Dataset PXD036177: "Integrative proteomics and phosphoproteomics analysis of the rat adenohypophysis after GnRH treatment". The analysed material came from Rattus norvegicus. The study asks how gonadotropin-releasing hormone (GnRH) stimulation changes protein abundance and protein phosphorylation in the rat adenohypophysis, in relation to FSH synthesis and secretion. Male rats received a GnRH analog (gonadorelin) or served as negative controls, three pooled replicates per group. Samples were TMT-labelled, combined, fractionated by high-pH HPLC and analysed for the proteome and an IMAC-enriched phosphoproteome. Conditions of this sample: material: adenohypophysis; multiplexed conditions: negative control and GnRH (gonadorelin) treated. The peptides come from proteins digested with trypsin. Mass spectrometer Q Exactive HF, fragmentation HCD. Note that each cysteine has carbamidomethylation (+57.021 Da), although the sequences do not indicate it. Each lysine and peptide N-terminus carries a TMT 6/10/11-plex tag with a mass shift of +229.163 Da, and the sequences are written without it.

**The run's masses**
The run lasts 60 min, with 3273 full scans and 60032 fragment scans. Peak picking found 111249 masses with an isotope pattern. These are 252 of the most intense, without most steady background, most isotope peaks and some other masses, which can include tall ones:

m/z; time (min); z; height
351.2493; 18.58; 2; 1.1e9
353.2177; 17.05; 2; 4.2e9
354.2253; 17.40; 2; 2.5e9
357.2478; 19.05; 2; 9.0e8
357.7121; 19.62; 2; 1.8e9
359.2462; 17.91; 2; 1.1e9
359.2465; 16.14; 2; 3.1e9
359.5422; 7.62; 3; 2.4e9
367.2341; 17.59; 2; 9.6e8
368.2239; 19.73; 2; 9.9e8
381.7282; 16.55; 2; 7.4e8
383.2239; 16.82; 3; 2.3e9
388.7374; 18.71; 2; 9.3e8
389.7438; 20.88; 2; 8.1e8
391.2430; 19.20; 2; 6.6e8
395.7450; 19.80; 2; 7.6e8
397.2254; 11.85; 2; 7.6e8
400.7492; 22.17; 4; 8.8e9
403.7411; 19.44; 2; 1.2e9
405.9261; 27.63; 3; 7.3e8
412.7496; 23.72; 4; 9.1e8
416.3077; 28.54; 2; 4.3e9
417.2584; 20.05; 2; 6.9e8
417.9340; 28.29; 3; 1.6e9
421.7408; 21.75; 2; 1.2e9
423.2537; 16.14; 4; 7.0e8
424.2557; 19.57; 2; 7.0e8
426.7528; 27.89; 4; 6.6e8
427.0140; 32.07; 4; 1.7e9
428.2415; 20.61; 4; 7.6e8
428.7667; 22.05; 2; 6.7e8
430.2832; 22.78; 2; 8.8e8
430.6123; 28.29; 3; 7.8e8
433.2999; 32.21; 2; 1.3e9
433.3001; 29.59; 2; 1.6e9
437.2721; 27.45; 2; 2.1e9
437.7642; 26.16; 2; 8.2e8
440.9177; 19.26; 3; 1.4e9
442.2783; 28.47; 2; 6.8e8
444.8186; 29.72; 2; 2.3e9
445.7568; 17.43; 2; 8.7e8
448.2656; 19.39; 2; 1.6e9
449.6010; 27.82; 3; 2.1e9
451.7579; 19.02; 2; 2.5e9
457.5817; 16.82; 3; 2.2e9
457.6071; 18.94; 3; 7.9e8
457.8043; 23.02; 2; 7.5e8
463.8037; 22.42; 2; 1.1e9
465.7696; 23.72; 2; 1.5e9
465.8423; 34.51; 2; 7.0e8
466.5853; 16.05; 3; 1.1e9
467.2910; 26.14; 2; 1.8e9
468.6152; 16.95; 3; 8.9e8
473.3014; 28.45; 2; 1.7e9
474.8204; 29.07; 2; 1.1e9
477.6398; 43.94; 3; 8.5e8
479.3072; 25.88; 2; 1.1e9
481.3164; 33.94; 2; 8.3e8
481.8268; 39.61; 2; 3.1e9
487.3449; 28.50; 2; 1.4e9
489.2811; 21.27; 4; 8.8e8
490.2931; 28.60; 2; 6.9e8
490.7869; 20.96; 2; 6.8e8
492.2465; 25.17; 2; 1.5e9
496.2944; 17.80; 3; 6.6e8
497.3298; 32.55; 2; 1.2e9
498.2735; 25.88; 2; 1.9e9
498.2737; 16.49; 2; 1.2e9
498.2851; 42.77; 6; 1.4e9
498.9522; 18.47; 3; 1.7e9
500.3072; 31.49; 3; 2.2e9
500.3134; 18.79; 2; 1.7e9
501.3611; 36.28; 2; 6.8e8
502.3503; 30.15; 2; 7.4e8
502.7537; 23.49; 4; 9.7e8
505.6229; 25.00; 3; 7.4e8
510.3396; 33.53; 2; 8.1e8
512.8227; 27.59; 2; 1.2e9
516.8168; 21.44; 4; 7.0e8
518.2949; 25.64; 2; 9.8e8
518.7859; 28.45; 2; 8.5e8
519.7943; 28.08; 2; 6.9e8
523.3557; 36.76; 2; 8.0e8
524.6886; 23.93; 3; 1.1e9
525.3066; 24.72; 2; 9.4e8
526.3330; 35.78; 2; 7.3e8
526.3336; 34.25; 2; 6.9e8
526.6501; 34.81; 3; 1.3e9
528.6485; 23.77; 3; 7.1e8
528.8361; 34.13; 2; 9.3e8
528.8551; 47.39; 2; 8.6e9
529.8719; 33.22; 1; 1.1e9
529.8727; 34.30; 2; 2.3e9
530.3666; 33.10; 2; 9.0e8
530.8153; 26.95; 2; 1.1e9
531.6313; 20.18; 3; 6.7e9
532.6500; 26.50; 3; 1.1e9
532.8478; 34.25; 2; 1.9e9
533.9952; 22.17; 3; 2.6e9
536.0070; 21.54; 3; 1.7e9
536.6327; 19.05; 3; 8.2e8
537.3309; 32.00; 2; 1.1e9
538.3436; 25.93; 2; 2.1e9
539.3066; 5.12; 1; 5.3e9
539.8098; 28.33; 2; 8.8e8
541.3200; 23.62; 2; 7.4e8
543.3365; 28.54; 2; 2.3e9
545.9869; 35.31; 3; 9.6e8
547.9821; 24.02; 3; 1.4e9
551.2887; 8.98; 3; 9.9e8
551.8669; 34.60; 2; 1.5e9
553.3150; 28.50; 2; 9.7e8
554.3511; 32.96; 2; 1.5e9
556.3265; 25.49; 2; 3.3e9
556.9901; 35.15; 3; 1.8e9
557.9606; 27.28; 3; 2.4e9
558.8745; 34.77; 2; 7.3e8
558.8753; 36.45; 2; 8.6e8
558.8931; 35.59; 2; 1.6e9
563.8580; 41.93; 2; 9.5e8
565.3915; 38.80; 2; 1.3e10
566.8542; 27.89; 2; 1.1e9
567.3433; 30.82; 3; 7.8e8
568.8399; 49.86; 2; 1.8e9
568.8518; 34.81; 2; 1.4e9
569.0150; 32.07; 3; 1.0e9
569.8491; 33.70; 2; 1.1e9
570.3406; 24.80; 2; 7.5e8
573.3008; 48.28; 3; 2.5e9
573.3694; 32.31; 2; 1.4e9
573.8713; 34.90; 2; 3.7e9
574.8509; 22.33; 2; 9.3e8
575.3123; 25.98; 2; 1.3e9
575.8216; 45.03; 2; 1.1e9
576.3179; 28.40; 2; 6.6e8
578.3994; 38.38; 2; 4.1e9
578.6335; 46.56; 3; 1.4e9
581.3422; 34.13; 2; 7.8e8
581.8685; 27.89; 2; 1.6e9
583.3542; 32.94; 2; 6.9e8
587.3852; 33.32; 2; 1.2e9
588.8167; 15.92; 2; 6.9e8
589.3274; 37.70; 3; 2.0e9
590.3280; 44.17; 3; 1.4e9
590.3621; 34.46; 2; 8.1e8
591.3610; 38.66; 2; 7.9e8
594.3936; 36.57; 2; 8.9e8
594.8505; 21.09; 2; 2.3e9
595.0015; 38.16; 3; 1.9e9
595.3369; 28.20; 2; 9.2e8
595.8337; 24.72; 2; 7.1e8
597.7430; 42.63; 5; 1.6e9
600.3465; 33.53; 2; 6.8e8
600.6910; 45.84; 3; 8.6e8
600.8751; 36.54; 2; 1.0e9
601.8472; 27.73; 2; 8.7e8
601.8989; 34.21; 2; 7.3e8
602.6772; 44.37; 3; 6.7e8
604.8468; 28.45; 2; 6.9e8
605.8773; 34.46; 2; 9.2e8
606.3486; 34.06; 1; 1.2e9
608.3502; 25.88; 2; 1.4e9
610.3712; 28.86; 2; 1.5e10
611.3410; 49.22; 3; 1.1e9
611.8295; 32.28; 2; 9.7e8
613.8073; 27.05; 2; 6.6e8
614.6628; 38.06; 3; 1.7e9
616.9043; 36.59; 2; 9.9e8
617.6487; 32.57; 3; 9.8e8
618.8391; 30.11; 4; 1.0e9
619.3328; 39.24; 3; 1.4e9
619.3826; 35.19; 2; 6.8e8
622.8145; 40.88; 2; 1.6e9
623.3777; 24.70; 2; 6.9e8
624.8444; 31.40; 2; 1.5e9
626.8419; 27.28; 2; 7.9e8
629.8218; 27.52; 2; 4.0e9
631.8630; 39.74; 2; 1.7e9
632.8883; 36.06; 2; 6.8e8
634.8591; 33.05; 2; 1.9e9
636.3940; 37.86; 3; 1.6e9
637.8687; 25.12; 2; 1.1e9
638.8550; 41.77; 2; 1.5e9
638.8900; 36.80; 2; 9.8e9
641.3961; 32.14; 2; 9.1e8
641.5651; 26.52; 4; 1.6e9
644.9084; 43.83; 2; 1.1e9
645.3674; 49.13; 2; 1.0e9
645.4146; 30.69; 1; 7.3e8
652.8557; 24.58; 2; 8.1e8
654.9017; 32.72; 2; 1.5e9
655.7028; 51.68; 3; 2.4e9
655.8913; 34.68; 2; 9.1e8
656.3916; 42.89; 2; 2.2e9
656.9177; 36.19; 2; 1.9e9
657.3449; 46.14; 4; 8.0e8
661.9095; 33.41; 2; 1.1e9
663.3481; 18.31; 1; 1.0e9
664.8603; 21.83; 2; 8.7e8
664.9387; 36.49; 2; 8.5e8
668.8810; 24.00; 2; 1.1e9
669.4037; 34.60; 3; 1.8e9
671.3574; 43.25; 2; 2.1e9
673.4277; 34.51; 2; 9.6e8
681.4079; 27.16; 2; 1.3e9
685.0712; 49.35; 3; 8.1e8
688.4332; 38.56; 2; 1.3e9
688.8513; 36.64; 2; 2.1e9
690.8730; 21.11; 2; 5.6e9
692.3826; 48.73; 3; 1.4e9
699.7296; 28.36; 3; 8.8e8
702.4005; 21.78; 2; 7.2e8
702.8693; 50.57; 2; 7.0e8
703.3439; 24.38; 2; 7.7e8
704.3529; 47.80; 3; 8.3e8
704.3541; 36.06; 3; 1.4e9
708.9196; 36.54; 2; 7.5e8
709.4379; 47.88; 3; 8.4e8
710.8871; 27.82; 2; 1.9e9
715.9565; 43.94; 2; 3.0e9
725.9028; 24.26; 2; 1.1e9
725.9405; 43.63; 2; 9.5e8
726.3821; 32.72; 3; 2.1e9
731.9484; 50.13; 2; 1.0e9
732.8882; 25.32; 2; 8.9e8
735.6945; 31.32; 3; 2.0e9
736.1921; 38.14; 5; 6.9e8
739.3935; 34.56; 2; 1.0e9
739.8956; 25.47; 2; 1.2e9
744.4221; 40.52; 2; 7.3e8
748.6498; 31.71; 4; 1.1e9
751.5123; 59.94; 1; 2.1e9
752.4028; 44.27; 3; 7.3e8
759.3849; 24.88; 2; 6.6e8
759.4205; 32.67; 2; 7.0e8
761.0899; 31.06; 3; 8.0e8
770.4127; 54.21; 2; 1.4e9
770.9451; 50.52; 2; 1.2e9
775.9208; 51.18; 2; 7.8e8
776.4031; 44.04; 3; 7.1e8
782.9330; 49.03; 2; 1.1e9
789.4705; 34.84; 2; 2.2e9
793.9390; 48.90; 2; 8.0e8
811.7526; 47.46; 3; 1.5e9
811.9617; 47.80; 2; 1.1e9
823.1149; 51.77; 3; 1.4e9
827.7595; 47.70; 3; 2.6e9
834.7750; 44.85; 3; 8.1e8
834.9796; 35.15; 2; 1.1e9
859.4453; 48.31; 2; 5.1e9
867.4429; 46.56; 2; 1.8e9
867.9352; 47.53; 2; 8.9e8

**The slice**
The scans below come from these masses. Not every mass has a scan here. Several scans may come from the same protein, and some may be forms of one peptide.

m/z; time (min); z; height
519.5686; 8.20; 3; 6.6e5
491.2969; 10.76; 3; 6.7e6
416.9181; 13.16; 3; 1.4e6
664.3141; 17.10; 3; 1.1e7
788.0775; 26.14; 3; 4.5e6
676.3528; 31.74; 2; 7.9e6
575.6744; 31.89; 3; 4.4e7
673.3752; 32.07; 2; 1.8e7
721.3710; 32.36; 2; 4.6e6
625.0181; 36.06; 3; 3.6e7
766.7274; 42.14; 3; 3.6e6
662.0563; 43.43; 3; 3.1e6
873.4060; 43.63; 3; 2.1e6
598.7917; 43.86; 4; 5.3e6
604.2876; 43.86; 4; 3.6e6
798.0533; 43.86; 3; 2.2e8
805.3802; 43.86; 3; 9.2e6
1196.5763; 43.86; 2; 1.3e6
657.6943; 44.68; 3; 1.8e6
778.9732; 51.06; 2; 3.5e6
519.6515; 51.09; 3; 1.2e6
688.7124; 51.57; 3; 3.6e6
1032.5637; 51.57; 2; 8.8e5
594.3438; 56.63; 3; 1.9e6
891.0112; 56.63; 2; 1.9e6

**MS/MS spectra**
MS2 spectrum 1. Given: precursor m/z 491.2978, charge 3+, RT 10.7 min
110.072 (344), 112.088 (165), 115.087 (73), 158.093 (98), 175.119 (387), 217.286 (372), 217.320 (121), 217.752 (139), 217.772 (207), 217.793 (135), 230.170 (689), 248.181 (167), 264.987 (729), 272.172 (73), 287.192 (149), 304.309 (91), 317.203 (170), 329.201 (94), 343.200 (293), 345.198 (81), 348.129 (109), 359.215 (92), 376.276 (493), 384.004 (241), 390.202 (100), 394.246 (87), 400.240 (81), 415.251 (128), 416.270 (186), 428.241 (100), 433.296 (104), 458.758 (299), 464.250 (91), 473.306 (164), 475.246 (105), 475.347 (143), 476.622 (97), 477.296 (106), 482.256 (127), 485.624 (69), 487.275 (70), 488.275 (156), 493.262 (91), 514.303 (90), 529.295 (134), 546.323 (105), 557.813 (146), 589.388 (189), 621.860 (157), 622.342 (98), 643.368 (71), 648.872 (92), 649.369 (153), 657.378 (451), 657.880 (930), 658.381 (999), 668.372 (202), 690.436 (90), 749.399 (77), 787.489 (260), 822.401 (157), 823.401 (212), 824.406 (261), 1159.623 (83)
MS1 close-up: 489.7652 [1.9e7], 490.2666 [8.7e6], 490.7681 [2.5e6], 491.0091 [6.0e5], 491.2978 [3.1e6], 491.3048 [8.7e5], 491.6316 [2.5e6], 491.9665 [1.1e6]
Interpretation: GQNRPTNVK [99%]
From: LSM family member 14B (Lsm14b, A0A0G2JZY0)
Annotated peaks:
mz,ion
376.276,y1 +K
475.347,y2 +V
589.388,y3 +N
690.436,y4 +T
787.489,y5 +P
394.246,y5^2
287.192,b1 +G
415.251,b2 +Q
529.295,b3 +N
343.200,b4^2 +R
668.372,b4-NH3
485.624,precursor-NH3^3
112.088,imm. R-NH3
230.170,cleaved tag

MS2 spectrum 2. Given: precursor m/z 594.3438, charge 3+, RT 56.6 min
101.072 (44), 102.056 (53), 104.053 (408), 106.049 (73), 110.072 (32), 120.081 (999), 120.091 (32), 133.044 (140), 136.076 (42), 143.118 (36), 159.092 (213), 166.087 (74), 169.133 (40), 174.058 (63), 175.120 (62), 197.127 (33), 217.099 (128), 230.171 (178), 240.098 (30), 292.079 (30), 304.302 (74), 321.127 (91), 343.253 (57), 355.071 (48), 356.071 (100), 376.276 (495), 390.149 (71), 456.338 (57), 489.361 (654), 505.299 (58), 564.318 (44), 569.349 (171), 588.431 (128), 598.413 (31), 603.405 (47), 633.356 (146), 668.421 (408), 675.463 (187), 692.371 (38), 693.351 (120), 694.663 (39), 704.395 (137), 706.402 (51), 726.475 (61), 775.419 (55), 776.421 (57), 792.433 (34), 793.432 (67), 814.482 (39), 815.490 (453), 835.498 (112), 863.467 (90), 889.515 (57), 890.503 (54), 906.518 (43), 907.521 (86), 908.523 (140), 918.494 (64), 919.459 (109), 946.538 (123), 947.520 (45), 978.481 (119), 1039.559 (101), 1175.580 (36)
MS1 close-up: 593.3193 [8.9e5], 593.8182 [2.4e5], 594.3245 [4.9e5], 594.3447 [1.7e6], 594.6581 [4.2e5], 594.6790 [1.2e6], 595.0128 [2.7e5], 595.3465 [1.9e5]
Interpretation: PLEVFMCSVLK [99%]
From: Small COPII coat GTPase SAR1B (Sar1b, Q5HZY2)
Annotated peaks:
mz,ion
376.276,y1 +K
489.361,y2 +L
588.431,y3 +V
675.463,y4 +S
835.498,y5 +C
569.349,b3 +PLE
668.421,b4 +V
815.490,b5 +F
946.538,b6 +M
1175.580,b8-H2O
292.079,int(MC)
102.056,imm. E
104.053,imm. M
120.081,imm. F
133.044,imm. C(cam)
230.171,cleaved tag

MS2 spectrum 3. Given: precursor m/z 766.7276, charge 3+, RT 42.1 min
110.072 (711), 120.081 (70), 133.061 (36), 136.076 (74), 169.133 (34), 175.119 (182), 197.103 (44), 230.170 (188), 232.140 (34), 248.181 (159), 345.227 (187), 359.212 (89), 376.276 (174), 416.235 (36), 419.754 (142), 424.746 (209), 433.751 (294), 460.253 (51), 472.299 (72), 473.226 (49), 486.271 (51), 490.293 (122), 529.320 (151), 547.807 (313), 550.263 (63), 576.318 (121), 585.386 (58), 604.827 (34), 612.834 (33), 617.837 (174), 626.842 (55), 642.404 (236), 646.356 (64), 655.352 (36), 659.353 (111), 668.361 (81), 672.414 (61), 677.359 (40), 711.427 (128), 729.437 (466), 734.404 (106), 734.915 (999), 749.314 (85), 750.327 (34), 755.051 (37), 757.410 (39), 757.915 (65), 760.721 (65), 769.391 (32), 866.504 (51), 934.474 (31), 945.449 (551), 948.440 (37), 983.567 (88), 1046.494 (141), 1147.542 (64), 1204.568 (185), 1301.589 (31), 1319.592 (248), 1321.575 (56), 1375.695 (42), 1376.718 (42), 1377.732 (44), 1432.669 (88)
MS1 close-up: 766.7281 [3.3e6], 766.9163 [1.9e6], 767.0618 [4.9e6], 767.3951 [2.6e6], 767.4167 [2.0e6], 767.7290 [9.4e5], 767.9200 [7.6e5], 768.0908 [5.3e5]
Interpretation: N(deam)ALISHLDGTTPVCEDIGR [95%]
From: Cytochrome b-c1 complex subunit 1, mitochondrial (Uqcrc1, Q68FY0)
Annotated peaks:
mz,ion
175.119,y1 +R
232.140,y2 +G
345.227,y3 +I
460.253,y4 +D
945.449,y8
473.226,y8^2
1046.494,y9 +T
1147.542,y10 +T
1204.568,y11 +G
1319.592,y12 +D
1432.669,y13 +L
416.235,b2 +N(deam)A
529.320,b3 +L
642.404,b4 +I
729.437,b5 +S
433.751,b6^2 +H
490.293,b7^2 +L
547.807,b8^2 +D
576.318,b9^2 +G
626.842,b10^2 +T
677.359,b11^2 +T
1301.589,y12-H2O
711.427,b5-H2O
424.746,b6-H2O^2
617.837,b10-H2O^2
668.361,b11-H2O^2
760.721,precursor-H2O^3
110.072,imm. H
230.170,cleaved tag

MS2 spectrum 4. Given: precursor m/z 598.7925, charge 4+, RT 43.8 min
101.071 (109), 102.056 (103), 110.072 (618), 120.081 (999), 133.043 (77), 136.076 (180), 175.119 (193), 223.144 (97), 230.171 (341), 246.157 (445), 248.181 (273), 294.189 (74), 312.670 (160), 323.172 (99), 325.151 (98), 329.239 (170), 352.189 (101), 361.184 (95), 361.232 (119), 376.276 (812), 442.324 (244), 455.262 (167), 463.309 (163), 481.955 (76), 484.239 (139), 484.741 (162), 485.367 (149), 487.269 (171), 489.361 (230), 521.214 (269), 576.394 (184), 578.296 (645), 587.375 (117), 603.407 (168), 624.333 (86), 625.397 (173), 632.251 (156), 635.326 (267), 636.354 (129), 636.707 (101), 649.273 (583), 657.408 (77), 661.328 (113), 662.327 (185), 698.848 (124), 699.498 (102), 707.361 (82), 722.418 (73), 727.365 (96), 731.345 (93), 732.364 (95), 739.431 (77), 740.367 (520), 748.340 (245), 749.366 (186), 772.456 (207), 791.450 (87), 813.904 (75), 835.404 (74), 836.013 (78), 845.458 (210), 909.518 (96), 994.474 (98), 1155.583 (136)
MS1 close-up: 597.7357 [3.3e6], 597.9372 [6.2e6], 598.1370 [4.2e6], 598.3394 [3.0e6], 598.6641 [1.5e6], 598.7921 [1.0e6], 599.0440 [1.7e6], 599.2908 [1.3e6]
Interpretation: GPQLFHMDPSGTFVQCDAR [99%]
From: Proteasome subunit alpha type (Psma5, F7FLA6)
Annotated peaks:
mz,ion
175.119,y1 +R
246.157,y2 +A
361.184,y3 +D
521.214,y4 +C
649.273,y5 +Q
748.340,y6 +V
772.456,b5
909.518,b6 +H
455.262,b6^2
1155.583,b8 +MD
578.296,b8^2
698.848,b11^2 +PSG
749.366,b12^2 +T
632.251,y5-NH3
661.328,b10-H2O^2
740.367,b12-H2O^2
813.904,b13-H2O^2
101.071,imm. Q
110.072,imm. H
120.081,imm. F
133.043,imm. C(cam)
230.171,cleaved tag

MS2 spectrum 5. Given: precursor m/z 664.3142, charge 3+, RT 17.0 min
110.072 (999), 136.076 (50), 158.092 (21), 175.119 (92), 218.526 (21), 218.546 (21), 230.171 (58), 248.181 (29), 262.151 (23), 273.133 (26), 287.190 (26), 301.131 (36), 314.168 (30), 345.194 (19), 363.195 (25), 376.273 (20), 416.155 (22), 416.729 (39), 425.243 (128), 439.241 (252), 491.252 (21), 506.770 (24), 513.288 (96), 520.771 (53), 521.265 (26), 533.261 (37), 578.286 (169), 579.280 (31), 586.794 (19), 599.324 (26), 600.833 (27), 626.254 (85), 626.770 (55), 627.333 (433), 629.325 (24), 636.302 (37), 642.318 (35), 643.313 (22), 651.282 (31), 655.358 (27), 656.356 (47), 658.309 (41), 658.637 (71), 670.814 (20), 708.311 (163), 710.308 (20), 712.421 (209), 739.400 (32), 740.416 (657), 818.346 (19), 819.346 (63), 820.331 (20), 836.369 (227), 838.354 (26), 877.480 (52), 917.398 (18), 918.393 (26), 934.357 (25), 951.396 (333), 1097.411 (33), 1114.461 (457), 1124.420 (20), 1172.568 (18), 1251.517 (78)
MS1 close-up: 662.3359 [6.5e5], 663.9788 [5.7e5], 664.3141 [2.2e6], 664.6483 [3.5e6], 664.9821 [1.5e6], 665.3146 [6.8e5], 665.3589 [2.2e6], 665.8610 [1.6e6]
Interpretation: GPENLHYDQGCQTSR [99%]
From: Zinc finger MYM-type containing 2 (Zmym2, A0ABK0L8Q0)
Annotated peaks:
mz,ion
175.119,y1 +R
262.151,y2 +S
363.195,y3 +T
491.252,y4 +Q
651.282,y5 +C
708.311,y6 +G
836.369,y7 +Q
951.396,y8 +D
1114.461,y9 +Y
1251.517,y10 +H
626.254,y10^2
287.190,b1 +G
513.288,b3 +PE
627.333,b4 +N
740.416,b5 +L
877.480,b6 +H
439.241,b6^2
520.771,b7^2 +Y
578.286,b8^2 +D
642.318,b9^2 +Q
670.814,b10^2 +G
158.092,y1-NH3
345.194,y3-H2O
818.346,y7-H2O
819.346,y7-NH3
934.357,y8-NH3
712.421,a5
658.309,precursor-H2O^3
658.637,precursor-NH3^3
273.133,int(HY-CO)
301.131,int(HY)
416.155,int(HYD)
110.072,imm. H
136.076,imm. Y
230.171,cleaved tag

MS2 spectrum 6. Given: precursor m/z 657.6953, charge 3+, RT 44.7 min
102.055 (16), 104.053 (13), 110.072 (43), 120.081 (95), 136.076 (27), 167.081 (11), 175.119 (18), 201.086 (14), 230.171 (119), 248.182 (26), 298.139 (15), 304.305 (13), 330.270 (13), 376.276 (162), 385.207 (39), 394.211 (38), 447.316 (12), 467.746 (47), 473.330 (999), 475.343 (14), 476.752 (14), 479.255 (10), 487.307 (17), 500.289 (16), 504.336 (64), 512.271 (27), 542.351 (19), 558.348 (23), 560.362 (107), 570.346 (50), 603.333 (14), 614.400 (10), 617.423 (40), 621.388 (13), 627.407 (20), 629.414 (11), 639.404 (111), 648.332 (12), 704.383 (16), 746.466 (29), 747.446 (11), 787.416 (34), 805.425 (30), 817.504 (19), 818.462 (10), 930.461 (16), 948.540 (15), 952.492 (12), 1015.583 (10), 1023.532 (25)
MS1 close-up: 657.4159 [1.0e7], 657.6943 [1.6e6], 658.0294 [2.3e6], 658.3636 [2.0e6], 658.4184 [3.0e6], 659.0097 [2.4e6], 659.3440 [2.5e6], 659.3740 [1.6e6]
Interpretation: GGSTATTFAMAELQK [99%]
From: Multimerin 2 (Mmrn2, A0A8I6GHU7)
Annotated peaks:
mz,ion
376.276,y1 +K
504.336,y2 +Q
617.423,y3 +L
746.466,y4 +E
817.504,y5 +A
948.540,y6 +M
603.333,b5
704.383,b6 +T
805.425,b7 +T
952.492,b8 +F
1023.532,b9 +A
487.307,y2-NH3
787.416,b7-H2O
102.055,imm. E
104.053,imm. M
120.081,imm. F
230.171,cleaved tag

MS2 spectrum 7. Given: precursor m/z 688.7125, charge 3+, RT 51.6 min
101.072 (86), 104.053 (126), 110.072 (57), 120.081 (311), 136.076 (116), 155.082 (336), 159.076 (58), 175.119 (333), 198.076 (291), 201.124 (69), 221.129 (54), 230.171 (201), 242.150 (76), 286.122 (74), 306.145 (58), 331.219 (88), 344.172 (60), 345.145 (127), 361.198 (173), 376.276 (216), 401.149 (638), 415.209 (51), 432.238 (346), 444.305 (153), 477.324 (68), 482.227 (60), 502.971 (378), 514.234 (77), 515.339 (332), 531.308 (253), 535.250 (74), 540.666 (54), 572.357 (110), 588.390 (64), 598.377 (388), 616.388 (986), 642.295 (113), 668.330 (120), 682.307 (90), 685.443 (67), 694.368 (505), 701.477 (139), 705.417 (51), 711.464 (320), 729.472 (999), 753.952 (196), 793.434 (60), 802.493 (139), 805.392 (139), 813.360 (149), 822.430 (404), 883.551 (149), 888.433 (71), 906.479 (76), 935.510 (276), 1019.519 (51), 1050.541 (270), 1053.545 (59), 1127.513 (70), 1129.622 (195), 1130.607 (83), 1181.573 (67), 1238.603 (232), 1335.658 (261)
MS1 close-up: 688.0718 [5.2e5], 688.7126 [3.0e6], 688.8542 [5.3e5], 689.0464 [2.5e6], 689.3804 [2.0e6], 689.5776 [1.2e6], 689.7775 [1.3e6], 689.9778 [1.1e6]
Interpretation: TLATLPGMDLQYVAWR [99%]
From: Protein O-linked-mannose beta-1,4-N-acetylglucosaminyltransferase 2 (Pomgnt2, Q5NDF0)
Annotated peaks:
mz,ion
175.119,y1 +R
361.198,y2 +W
432.238,y3 +A
531.308,y4 +V
694.368,y5 +Y
822.430,y6 +Q
935.510,y7 +L
1050.541,y8 +D
1181.573,y9 +M
1238.603,y10 +G
1335.658,y11 +P
668.330,y11^2
331.219,b1 +T
444.305,b2 +L
515.339,b3 +A
616.388,b4 +T
729.472,b5 +L
883.551,b7 +PG
1129.622,b9 +MD
344.172,y2-NH3
415.209,y3-NH3
805.392,y6-NH3
598.377,b4-H2O
711.464,b5-H2O
588.390,a4
701.477,a5
155.082,int(PG)
242.150,int(LQ)
286.122,int(PGM)
401.149,int(PGMD)
514.234,int(PGMDL)
642.295,int(PGMDLQ)
101.072,imm. Q
104.053,imm. M
136.076,imm. Y
230.171,cleaved tag

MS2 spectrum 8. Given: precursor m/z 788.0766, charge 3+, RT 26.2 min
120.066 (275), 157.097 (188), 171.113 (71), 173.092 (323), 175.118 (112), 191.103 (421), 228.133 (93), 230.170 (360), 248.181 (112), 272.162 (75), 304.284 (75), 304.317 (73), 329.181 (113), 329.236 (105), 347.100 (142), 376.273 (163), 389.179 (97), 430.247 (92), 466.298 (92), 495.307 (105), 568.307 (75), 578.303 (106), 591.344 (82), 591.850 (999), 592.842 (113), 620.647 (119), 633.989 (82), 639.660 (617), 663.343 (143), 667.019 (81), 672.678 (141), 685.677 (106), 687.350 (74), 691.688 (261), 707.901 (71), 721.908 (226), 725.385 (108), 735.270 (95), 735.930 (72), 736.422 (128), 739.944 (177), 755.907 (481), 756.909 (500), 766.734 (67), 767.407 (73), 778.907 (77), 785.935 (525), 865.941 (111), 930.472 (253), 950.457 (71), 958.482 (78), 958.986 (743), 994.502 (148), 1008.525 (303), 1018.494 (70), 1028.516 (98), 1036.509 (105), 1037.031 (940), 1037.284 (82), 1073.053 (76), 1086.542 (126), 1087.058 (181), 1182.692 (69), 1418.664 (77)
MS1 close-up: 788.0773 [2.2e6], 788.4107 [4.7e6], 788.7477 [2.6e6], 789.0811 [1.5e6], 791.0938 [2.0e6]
Interpretation: VHTEEKPYQCEGVGVAT [99%]
From: Zinc finger protein 266 (Zfp266, F1MAL0)
Annotated peaks:
mz,ion
120.066,y1 +T
191.103,y2 +A
329.236,b1 +V
466.298,b2 +H
1182.692,b6
591.850,b6^2
721.908,b8^2 +PY
785.935,b9^2 +Q
930.472,b11^2 +CE
958.986,b12^2 +G
1008.525,b13^2 +V
1037.031,b14^2 +G
173.092,y2-H2O
272.162,y3-H2O
329.181,y4-H2O
1028.516,b14-NH3^2
157.097,int(GV)
171.113,int(VA)
228.133,int(GVA)
347.100,int(CEG)
230.170,cleaved tag

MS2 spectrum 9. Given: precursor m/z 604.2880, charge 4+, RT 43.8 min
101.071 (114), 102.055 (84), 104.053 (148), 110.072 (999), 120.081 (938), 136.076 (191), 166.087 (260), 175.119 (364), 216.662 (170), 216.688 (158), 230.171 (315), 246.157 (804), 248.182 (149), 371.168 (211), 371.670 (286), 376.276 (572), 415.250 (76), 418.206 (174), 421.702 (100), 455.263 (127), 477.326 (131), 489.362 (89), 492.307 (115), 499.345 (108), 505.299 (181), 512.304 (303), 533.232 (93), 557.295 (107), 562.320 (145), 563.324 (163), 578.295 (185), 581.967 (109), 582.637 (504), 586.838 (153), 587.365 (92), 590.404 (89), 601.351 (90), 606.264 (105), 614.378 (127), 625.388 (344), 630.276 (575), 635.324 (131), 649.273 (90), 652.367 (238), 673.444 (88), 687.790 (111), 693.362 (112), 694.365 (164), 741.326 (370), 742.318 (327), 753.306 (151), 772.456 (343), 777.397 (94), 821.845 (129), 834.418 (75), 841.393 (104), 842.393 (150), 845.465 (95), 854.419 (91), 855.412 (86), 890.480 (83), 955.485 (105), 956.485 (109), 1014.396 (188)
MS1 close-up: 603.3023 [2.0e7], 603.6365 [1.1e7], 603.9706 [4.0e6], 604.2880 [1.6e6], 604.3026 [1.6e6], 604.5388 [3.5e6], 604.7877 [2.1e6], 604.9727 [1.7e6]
Interpretation: no peptide assigned

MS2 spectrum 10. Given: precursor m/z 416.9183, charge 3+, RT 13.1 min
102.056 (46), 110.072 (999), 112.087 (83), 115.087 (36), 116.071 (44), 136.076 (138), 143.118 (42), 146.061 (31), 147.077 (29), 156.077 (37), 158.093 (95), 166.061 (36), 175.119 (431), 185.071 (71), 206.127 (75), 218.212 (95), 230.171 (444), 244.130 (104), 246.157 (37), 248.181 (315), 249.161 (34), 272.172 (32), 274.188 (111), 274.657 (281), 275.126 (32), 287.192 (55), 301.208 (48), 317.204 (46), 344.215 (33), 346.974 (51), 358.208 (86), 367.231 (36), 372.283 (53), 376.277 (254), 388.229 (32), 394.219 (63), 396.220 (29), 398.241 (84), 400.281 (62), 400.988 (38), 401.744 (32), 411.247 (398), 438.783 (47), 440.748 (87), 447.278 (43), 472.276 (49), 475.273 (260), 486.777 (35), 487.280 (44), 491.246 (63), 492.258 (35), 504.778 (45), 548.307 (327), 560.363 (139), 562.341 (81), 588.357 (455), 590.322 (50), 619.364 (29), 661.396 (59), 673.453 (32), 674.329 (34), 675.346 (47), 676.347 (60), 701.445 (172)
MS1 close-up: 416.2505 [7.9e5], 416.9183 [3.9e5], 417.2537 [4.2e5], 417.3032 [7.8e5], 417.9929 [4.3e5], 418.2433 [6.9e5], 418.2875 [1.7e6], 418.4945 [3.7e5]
Interpretation: TSGLIHHVR [99%]
From: Zinc finger protein 266 (Zfp266, F1MAL0)
Annotated peaks:
mz,ion
175.119,y1 +R
274.188,y2 +V
411.247,y3 +H
206.127,y3^2
548.307,y4 +H
274.657,y4^2
661.396,y5 +I
475.273,b3 +TSG
588.357,b4 +L
701.445,b5 +I
158.093,y1-NH3
394.219,y3-NH3
447.278,a3
560.363,a4
275.126,int(HH)
487.280,int(IHHV)
110.072,imm. H
112.087,imm. R-NH3
230.171,cleaved tag

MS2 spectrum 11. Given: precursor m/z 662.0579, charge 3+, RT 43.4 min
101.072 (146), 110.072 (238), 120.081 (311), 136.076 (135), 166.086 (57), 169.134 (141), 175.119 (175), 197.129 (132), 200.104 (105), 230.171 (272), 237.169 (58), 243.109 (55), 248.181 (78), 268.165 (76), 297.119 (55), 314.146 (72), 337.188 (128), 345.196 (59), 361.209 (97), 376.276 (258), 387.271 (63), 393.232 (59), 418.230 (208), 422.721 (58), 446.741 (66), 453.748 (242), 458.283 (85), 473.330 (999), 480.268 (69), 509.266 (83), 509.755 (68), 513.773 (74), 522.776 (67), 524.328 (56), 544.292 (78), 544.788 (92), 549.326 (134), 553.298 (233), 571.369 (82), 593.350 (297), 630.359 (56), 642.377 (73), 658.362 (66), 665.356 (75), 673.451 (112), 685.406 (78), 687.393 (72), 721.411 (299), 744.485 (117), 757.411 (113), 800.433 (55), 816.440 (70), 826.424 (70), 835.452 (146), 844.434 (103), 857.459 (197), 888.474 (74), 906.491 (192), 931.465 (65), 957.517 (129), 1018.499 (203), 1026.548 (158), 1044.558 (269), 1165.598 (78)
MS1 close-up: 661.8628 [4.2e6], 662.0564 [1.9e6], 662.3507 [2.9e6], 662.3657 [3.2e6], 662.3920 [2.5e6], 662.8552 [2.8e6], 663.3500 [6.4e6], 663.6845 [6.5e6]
Interpretation: QQGVDSLSPVASLPK [99%]
From: Zinc finger MYM-type containing 2 (Zmym2, A0ABK0L8Q0)
Annotated peaks:
mz,ion
376.276,y1 +K
473.330,y2 +P
237.169,y2^2
673.451,y4 +SL
744.485,y5 +A
642.377,b4
757.411,b5 +D
844.434,b6 +S
957.517,b7 +L
1044.558,b8 +S
826.424,b6-H2O
1026.548,b8-H2O
816.440,a6
268.165,int(PVA)
101.072,imm. Q
230.171,cleaved tag

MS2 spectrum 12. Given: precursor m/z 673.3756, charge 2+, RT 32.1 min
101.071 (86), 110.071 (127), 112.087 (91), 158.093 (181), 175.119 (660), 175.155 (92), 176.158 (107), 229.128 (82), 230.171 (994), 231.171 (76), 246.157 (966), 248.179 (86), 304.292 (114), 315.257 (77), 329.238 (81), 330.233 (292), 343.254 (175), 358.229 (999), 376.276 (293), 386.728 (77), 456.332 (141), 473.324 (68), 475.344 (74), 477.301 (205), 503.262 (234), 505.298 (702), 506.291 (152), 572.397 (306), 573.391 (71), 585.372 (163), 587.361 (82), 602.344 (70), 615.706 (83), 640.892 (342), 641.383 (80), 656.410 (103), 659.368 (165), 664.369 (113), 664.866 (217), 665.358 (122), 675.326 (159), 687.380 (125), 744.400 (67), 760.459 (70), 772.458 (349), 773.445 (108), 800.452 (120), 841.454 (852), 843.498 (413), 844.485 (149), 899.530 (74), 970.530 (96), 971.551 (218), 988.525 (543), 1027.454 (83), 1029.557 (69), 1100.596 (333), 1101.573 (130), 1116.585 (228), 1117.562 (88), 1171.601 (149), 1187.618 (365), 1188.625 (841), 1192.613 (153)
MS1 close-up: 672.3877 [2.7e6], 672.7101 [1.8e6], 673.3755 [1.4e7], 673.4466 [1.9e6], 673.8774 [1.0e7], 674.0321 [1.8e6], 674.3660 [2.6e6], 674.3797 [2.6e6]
Interpretation: QFPGLAQEAR [99%]
From: Protein O-linked-mannose beta-1,4-N-acetylglucosaminyltransferase 2 (Pomgnt2, Q5NDF0)
Annotated peaks:
mz,ion
175.119,y1 +R
246.157,y2 +A
503.262,y4 +QE
687.380,y6 +LA
744.400,y7 +G
841.454,y8 +P
988.525,y9 +F
358.229,b1 +Q
505.298,b2 +F
602.344,b3 +P
659.368,b4 +G
772.458,b5 +L
843.498,b6 +A
971.551,b7 +Q
1100.596,b8 +E
158.093,y1-NH3
229.128,y2-NH3
330.233,a1
477.301,a2
664.369,precursor-H2O^2
664.866,precursor-NH3^2
101.071,imm. Q
112.087,imm. R-NH3
230.171,cleaved tag

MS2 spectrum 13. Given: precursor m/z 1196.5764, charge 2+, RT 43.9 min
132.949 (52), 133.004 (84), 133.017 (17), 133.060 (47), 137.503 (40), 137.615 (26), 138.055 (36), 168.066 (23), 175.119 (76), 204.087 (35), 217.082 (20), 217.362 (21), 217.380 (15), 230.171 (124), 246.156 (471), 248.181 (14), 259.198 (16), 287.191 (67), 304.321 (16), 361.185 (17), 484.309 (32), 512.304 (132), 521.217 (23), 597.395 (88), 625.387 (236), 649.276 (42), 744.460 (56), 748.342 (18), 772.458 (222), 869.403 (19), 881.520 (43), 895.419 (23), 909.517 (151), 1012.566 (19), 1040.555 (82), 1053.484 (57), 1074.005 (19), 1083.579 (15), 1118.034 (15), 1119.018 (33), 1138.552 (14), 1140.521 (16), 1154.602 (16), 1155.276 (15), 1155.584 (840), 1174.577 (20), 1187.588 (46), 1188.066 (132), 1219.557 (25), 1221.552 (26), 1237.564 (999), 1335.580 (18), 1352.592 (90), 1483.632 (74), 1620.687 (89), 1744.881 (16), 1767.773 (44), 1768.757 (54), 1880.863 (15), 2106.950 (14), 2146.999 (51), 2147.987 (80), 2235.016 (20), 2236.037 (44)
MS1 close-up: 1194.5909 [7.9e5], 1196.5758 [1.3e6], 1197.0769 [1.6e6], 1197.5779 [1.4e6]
Same neutral mass as scan 4, at another charge and at about the same time. The peaks in common include scan 4's b6, b8, y1, y2, y3, y4, y5 and y6.
Interpretation: GPQLFHMDPSGTFVQCDAR [99%]
From: Proteasome subunit alpha type (Psma5, F7FLA6)
Annotated peaks:
mz,ion
175.119,y1 +R
246.156,y2 +A
361.185,y3 +D
521.217,y4 +C
649.276,y5 +Q
748.342,y6 +V
895.419,y7 +F
1053.484,y9 +GT
1140.521,y10 +S
1237.564,y11 +P
1352.592,y12 +D
1483.632,y13 +M
1620.687,y14 +H
1767.773,y15 +F
1880.863,y16 +L
287.191,b1 +G
512.304,b3 +PQ
625.387,b4 +L
772.458,b5 +F
909.517,b6 +H
1040.555,b7 +M
1155.584,b8 +D
2146.999,b17
1074.005,b17^2
1219.557,y11-H2O
1335.580,y12-NH3
1138.552,b8-NH3
259.198,a1
484.309,a3
597.395,a4
744.460,a5
881.520,a6
1012.566,a7
1187.588,precursor-H2O^2
1188.066,precursor-NH3^2
230.171,cleaved tag
2147.987,b17 M+1

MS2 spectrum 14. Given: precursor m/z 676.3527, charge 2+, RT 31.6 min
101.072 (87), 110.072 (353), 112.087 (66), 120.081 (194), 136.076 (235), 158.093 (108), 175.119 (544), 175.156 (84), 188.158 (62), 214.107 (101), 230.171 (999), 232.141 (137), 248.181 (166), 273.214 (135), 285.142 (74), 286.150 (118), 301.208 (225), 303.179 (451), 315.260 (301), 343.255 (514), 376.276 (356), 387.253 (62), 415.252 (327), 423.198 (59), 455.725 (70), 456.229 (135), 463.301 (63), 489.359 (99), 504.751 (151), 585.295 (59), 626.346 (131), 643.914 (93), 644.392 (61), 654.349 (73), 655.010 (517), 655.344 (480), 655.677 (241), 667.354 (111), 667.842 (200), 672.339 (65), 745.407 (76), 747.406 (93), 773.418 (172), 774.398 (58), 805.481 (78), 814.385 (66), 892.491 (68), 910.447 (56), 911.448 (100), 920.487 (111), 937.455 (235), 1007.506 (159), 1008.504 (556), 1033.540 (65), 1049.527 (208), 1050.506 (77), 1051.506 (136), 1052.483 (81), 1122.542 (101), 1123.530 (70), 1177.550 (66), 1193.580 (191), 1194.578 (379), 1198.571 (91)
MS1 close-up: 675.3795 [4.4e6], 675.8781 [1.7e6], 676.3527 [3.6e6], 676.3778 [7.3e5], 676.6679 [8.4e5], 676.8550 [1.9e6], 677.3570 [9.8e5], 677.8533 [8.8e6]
Interpretation: ANPNFFEQR [99%]
From: ALF transcription elongation factor 4 (Aff4, A0A8I6GGV9)
Annotated peaks:
mz,ion
175.119,y1 +R
303.179,y2 +Q
937.455,y7
1051.506,y8 +N
301.208,b1 +A
415.252,b2 +N
626.346,b4 +PN
773.418,b5 +F
920.487,b6 +F
1049.527,b7 +E
158.093,y1-NH3
286.150,y2-NH3
273.214,a1
387.253,a2
892.491,a6
667.354,precursor-H2O^2
667.842,precursor-NH3^2
101.072,imm. Q
112.087,imm. R-NH3
120.081,imm. F
230.171,cleaved tag

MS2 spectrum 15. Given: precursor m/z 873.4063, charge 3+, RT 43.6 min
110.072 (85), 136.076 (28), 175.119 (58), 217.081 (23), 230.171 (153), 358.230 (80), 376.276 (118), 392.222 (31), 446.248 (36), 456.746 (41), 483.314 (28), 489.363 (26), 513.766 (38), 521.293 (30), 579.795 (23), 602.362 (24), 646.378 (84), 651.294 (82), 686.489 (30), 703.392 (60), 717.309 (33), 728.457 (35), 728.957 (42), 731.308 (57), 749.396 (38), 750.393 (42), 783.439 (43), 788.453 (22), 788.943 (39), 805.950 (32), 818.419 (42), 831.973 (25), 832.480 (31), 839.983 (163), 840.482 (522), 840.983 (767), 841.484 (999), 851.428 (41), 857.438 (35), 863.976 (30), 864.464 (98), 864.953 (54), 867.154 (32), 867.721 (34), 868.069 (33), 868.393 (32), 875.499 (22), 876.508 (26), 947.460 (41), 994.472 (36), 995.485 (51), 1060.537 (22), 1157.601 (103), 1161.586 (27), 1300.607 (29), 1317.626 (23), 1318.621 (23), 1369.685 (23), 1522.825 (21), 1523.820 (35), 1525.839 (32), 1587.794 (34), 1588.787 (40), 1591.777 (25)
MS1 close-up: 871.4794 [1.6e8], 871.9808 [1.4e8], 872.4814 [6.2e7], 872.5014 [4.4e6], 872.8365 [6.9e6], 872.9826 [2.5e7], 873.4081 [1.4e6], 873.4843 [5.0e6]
Interpretation: GPVYHENCDCPLEDSAAWLR [99%]
From: Protein O-glucosyltransferase 2 (Poglut2, A0A8I6AI78)
Annotated peaks:
mz,ion
175.119,y1 +R
703.392,y6
818.419,y7 +D
947.460,y8 +E
1060.537,y9 +L
1157.601,y10 +P
1317.626,y11 +C
483.314,b3 +GPV
646.378,b4 +Y
783.439,b5 +H
392.222,b5^2
456.746,b6^2 +E
513.766,b7^2 +N
651.294,b9^2 +CD
731.308,b10^2 +C
1300.607,y11-NH3
867.721,precursor-NH3^3
110.072,imm. H
136.076,imm. Y
230.171,cleaved tag
1318.621,y11 M+1

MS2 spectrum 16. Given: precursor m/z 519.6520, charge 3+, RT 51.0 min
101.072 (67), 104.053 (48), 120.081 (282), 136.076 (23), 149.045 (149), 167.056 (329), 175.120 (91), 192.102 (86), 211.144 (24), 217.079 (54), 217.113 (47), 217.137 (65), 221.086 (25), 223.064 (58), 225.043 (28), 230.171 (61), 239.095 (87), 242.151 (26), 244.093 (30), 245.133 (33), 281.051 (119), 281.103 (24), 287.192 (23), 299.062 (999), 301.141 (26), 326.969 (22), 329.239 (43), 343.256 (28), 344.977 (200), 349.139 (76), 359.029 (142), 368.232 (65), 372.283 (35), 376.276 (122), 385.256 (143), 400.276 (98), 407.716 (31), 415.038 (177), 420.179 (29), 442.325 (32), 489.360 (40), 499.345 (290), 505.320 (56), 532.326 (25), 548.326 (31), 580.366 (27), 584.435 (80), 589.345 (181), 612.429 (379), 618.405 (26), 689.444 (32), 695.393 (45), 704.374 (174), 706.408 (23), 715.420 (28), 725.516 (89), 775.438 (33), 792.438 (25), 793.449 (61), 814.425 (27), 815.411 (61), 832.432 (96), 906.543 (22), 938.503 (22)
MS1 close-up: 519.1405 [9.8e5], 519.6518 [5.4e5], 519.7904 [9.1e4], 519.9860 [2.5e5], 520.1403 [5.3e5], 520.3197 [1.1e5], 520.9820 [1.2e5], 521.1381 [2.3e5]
Interpretation: VIGILQDGFPIR [99%]
From: Similar to 3110080A02Rik protein (Predicted) (Ttpal, A6JX39)
Annotated peaks:
mz,ion
175.120,y1 +R
385.256,y3 +PI
532.326,y4 +F
589.345,y5 +G
704.374,y6 +D
832.432,y7 +Q
329.239,b1 +V
442.325,b2 +I
499.345,b3 +G
612.429,b4 +I
725.516,b5 +L
368.232,y3-NH3
814.425,y7-H2O
815.411,y7-NH3
407.716,y7-H2O^2
584.435,a4
101.072,imm. Q
120.081,imm. F
230.171,cleaved tag

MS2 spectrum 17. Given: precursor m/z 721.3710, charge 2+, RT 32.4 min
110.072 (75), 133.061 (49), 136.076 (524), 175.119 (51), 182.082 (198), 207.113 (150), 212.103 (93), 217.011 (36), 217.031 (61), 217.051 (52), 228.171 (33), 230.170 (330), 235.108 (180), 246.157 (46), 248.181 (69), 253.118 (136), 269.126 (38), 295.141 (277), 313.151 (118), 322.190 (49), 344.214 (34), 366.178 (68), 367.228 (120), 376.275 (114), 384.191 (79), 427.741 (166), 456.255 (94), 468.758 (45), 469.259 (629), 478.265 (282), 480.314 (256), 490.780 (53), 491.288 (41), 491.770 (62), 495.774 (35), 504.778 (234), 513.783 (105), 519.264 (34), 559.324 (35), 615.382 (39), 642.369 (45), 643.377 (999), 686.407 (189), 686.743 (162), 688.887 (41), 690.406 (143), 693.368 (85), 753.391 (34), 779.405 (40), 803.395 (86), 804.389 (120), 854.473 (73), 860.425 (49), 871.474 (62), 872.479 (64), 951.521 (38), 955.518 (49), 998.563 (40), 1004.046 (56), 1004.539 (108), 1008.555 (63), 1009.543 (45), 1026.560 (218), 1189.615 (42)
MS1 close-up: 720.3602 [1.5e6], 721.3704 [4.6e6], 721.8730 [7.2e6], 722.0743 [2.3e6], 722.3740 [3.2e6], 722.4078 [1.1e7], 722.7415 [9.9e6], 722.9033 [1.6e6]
Interpretation: HLYPNTAYAY [99%]
From: DNA repair nuclease/redox regulator APEX1 (Apex1, P43138)
Annotated peaks:
mz,ion
182.082,y1 +Y
253.118,y2 +A
367.228,b1 +H
480.314,b2 +L
643.377,b3 +Y
854.473,b5 +PN
427.741,b5^2
955.518,b6 +T
478.265,b6^2
1026.560,b7 +A
513.783,b7^2
1189.615,b8 +Y
235.108,y2-H2O
469.259,b6-H2O^2
1008.555,b7-H2O
504.778,b7-H2O^2
615.382,a3
998.563,a7
212.103,int(PN)
295.141,int(PNT-H2O)
313.151,int(PNT)
384.191,int(PNTA)
110.072,imm. H
136.076,imm. Y
230.170,cleaved tag

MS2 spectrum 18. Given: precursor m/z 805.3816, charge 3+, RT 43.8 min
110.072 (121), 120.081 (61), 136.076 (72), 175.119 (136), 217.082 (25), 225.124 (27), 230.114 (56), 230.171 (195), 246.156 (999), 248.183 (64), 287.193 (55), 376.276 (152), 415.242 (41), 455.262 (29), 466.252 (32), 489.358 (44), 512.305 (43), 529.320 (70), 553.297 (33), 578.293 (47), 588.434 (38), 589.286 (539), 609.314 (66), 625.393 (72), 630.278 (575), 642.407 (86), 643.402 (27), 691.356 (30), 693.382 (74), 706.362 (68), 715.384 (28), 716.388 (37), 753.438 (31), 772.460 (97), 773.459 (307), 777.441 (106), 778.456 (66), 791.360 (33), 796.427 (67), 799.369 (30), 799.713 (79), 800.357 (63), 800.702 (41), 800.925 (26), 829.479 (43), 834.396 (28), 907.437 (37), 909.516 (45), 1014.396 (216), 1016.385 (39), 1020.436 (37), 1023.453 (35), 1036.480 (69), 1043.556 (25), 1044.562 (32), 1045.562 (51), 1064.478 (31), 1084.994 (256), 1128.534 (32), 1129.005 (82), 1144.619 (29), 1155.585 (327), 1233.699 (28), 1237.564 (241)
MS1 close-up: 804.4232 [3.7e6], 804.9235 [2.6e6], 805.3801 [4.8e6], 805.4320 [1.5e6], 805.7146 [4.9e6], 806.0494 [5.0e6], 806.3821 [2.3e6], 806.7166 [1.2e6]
Interpretation: GPQLFHMDPSGTFVQCDAR plus a sodium ion in place of a proton (+21.982 Da), site not determined [40%] or anything else [60%]
From: Proteasome subunit alpha type (Psma5, F7FLA6), if the peptide is right
Annotated peaks:
mz,ion
175.119,y1 +R
246.156,y2 +A
1237.564,y11
1064.478,y18^2
287.193,b1 +G
512.305,b3 +PQ
625.393,b4 +L
772.460,b5 +F
909.516,b6 +H
455.262,b6^2
589.286,b8^2 +MD(na)
1084.994,b17^2
799.369,precursor-H2O^3
799.713,precursor-NH3^3
110.072,imm. H
120.081,imm. F
230.171,cleaved tag

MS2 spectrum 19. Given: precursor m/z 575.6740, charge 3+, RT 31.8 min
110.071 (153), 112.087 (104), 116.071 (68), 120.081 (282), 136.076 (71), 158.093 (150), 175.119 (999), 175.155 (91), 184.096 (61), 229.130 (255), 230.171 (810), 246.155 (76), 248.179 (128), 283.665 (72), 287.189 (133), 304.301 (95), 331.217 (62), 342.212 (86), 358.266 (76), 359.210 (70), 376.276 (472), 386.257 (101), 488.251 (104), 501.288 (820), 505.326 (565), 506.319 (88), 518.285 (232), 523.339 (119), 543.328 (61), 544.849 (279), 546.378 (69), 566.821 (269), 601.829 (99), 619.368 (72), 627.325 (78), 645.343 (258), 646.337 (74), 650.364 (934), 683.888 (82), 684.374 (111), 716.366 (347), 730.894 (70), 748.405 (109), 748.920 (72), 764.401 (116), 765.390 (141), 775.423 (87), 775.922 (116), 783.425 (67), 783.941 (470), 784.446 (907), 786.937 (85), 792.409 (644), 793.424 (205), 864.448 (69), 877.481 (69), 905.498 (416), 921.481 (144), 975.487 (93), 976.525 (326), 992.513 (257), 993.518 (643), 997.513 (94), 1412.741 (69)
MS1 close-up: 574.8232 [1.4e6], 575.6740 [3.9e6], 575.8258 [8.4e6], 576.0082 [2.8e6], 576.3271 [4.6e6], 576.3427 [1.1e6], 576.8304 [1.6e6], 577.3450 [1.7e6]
Interpretation: EELDKEFK [95%]
From: LSM family member 14B (Lsm14b, A0A0G2JZY0)
Annotated peaks:
mz,ion
376.276,y1 +K
523.339,y2 +F
505.326,y4^2 +KE
619.368,y6^2 +LD
683.888,y7^2 +E
359.210,b1 +E
488.251,b2 +E
716.366,b4 +LD
601.829,b6^2 +KE
506.319,y2-NH3
331.217,a1
120.081,imm. F
230.171,cleaved tag

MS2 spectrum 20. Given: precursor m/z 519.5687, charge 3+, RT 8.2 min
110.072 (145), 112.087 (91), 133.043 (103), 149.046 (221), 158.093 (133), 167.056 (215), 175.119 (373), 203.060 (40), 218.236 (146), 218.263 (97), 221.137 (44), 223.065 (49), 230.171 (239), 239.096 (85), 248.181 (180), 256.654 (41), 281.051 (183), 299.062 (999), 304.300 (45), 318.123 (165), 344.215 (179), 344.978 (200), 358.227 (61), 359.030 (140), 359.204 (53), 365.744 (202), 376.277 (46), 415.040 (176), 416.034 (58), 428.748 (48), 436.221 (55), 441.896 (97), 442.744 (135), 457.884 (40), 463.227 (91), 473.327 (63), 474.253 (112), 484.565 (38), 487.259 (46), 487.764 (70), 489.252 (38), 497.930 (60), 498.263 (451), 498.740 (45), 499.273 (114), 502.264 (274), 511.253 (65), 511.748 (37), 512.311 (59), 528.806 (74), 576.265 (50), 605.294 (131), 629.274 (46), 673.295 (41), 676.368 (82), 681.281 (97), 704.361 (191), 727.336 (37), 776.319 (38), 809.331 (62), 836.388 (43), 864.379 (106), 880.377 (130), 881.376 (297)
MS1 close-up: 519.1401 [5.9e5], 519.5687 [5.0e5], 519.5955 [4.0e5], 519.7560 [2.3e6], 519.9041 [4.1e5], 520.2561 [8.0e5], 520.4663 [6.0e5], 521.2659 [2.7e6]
Interpretation: no peptide assigned

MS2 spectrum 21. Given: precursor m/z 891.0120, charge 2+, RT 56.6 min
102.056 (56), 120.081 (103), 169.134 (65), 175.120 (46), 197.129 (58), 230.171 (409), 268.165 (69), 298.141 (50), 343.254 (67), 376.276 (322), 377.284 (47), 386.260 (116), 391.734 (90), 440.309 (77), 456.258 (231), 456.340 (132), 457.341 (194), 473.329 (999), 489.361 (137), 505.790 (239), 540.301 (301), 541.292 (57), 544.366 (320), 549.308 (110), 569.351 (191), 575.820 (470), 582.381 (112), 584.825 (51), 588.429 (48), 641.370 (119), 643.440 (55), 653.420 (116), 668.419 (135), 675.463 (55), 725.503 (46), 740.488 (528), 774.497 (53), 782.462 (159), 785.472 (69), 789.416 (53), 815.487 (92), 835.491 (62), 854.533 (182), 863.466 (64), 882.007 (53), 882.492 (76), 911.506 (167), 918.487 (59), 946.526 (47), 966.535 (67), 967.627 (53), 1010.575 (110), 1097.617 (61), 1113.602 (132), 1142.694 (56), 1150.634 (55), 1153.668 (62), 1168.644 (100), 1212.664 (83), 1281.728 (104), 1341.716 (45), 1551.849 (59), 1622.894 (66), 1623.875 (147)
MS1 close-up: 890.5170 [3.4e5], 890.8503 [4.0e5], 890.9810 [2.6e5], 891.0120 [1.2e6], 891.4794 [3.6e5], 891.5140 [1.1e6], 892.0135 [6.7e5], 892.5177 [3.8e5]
The same neutral mass as scan 2, in a different charge state and at about the same time. Shared peaks include scan 2's b4, b5, b6, y1, y2, y3, y4 and y5.
Interpretation: PLEVFMCSVLK [99%]
From: Small COPII coat GTPase SAR1B (Sar1b, Q5HZY2)
Annotated peaks:
mz,ion
376.276,y1 +K
489.361,y2 +L
588.429,y3 +V
675.463,y4 +S
835.491,y5 +C
966.535,y6 +M
1113.602,y7 +F
1212.664,y8 +V
1341.716,y9 +E
440.309,b2 +PL
569.351,b3 +E
668.419,b4 +V
815.487,b5 +F
946.526,b6 +M
882.007,precursor-H2O^2
882.492,precursor-NH3^2
102.056,imm. E
120.081,imm. F
230.171,cleaved tag

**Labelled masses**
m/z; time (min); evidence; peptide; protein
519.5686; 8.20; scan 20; not assigned; -
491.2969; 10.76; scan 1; GQNRPTNVK; Lsm14b
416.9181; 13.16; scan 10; TSGLIHHVR; Zfp266
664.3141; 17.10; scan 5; GPENLHYDQGCQTSR; Zmym2
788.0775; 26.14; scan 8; VHTEEKPYQCEGVGVAT; Zfp266
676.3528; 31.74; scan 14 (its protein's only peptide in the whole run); ANPNFFEQR; Aff4 (rests on one peptide)
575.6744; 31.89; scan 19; EELDKEFK; Lsm14b
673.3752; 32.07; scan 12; QFPGLAQEAR; Pomgnt2
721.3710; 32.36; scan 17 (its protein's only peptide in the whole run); HLYPNTAYAY; Apex1 (rests on one peptide)
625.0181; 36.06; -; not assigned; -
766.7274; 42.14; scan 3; N(deam)ALISHLDGTTPVCEDIGR; Uqcrc1
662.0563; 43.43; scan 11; QQGVDSLSPVASLPK; Zmym2
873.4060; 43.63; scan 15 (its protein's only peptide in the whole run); GPVYHENCDCPLEDSAAWLR; Poglut2 (rests on one peptide)
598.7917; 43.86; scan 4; GPQLFHMDPSGTFVQCDAR; Psma5
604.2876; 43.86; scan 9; not assigned; -
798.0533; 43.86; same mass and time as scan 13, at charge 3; GPQLFHMDPSGTFVQCDAR; Psma5
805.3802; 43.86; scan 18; GPQLFHMDPSGTFVQCDAR with a sodium ion in place of a proton (+21.982 Da); the site is not settled (only a guess); Psma5, if the peptide is right
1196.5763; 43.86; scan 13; GPQLFHMDPSGTFVQCDAR; Psma5
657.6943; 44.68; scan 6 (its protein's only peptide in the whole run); GGSTATTFAMAELQK; Mmrn2 (rests on one peptide)
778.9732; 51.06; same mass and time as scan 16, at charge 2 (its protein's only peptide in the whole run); VIGILQDGFPIR; Ttpal (rests on one peptide)
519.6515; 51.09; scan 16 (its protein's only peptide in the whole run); VIGILQDGFPIR; Ttpal (rests on one peptide)
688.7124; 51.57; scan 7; TLATLPGMDLQYVAWR; Pomgnt2
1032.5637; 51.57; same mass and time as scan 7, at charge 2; TLATLPGMDLQYVAWR; Pomgnt2
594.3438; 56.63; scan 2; PLEVFMCSVLK; Sar1b
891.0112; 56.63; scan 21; PLEVFMCSVLK; Sar1b

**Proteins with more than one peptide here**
- Scans 1 and 19: 2 peptides of LSM family member 14B (Lsm14b, A0A0G2JZY0). These scans cover residues 367-375 and 397-404 of its 517 residues.
- Scans 5 and 11: 2 peptides of Zinc finger MYM-type containing 2 (Zmym2, A0ABK0L8Q0). These scans cover residues 344-358 and 858-872 of its 1422 residues.
- Scans 7 and 12: 2 peptides of Protein O-linked-mannose beta-1,4-N-acetylglucosaminyltransferase 2 (Pomgnt2, Q5NDF0). These scans cover residues 181-190 and 379-394 of its 580 residues.
- Scans 8 and 10: 2 peptides of Zinc finger protein 266 (Zfp266, F1MAL0). These scans cover residues 495-503 and 588-604 of its 604 residues.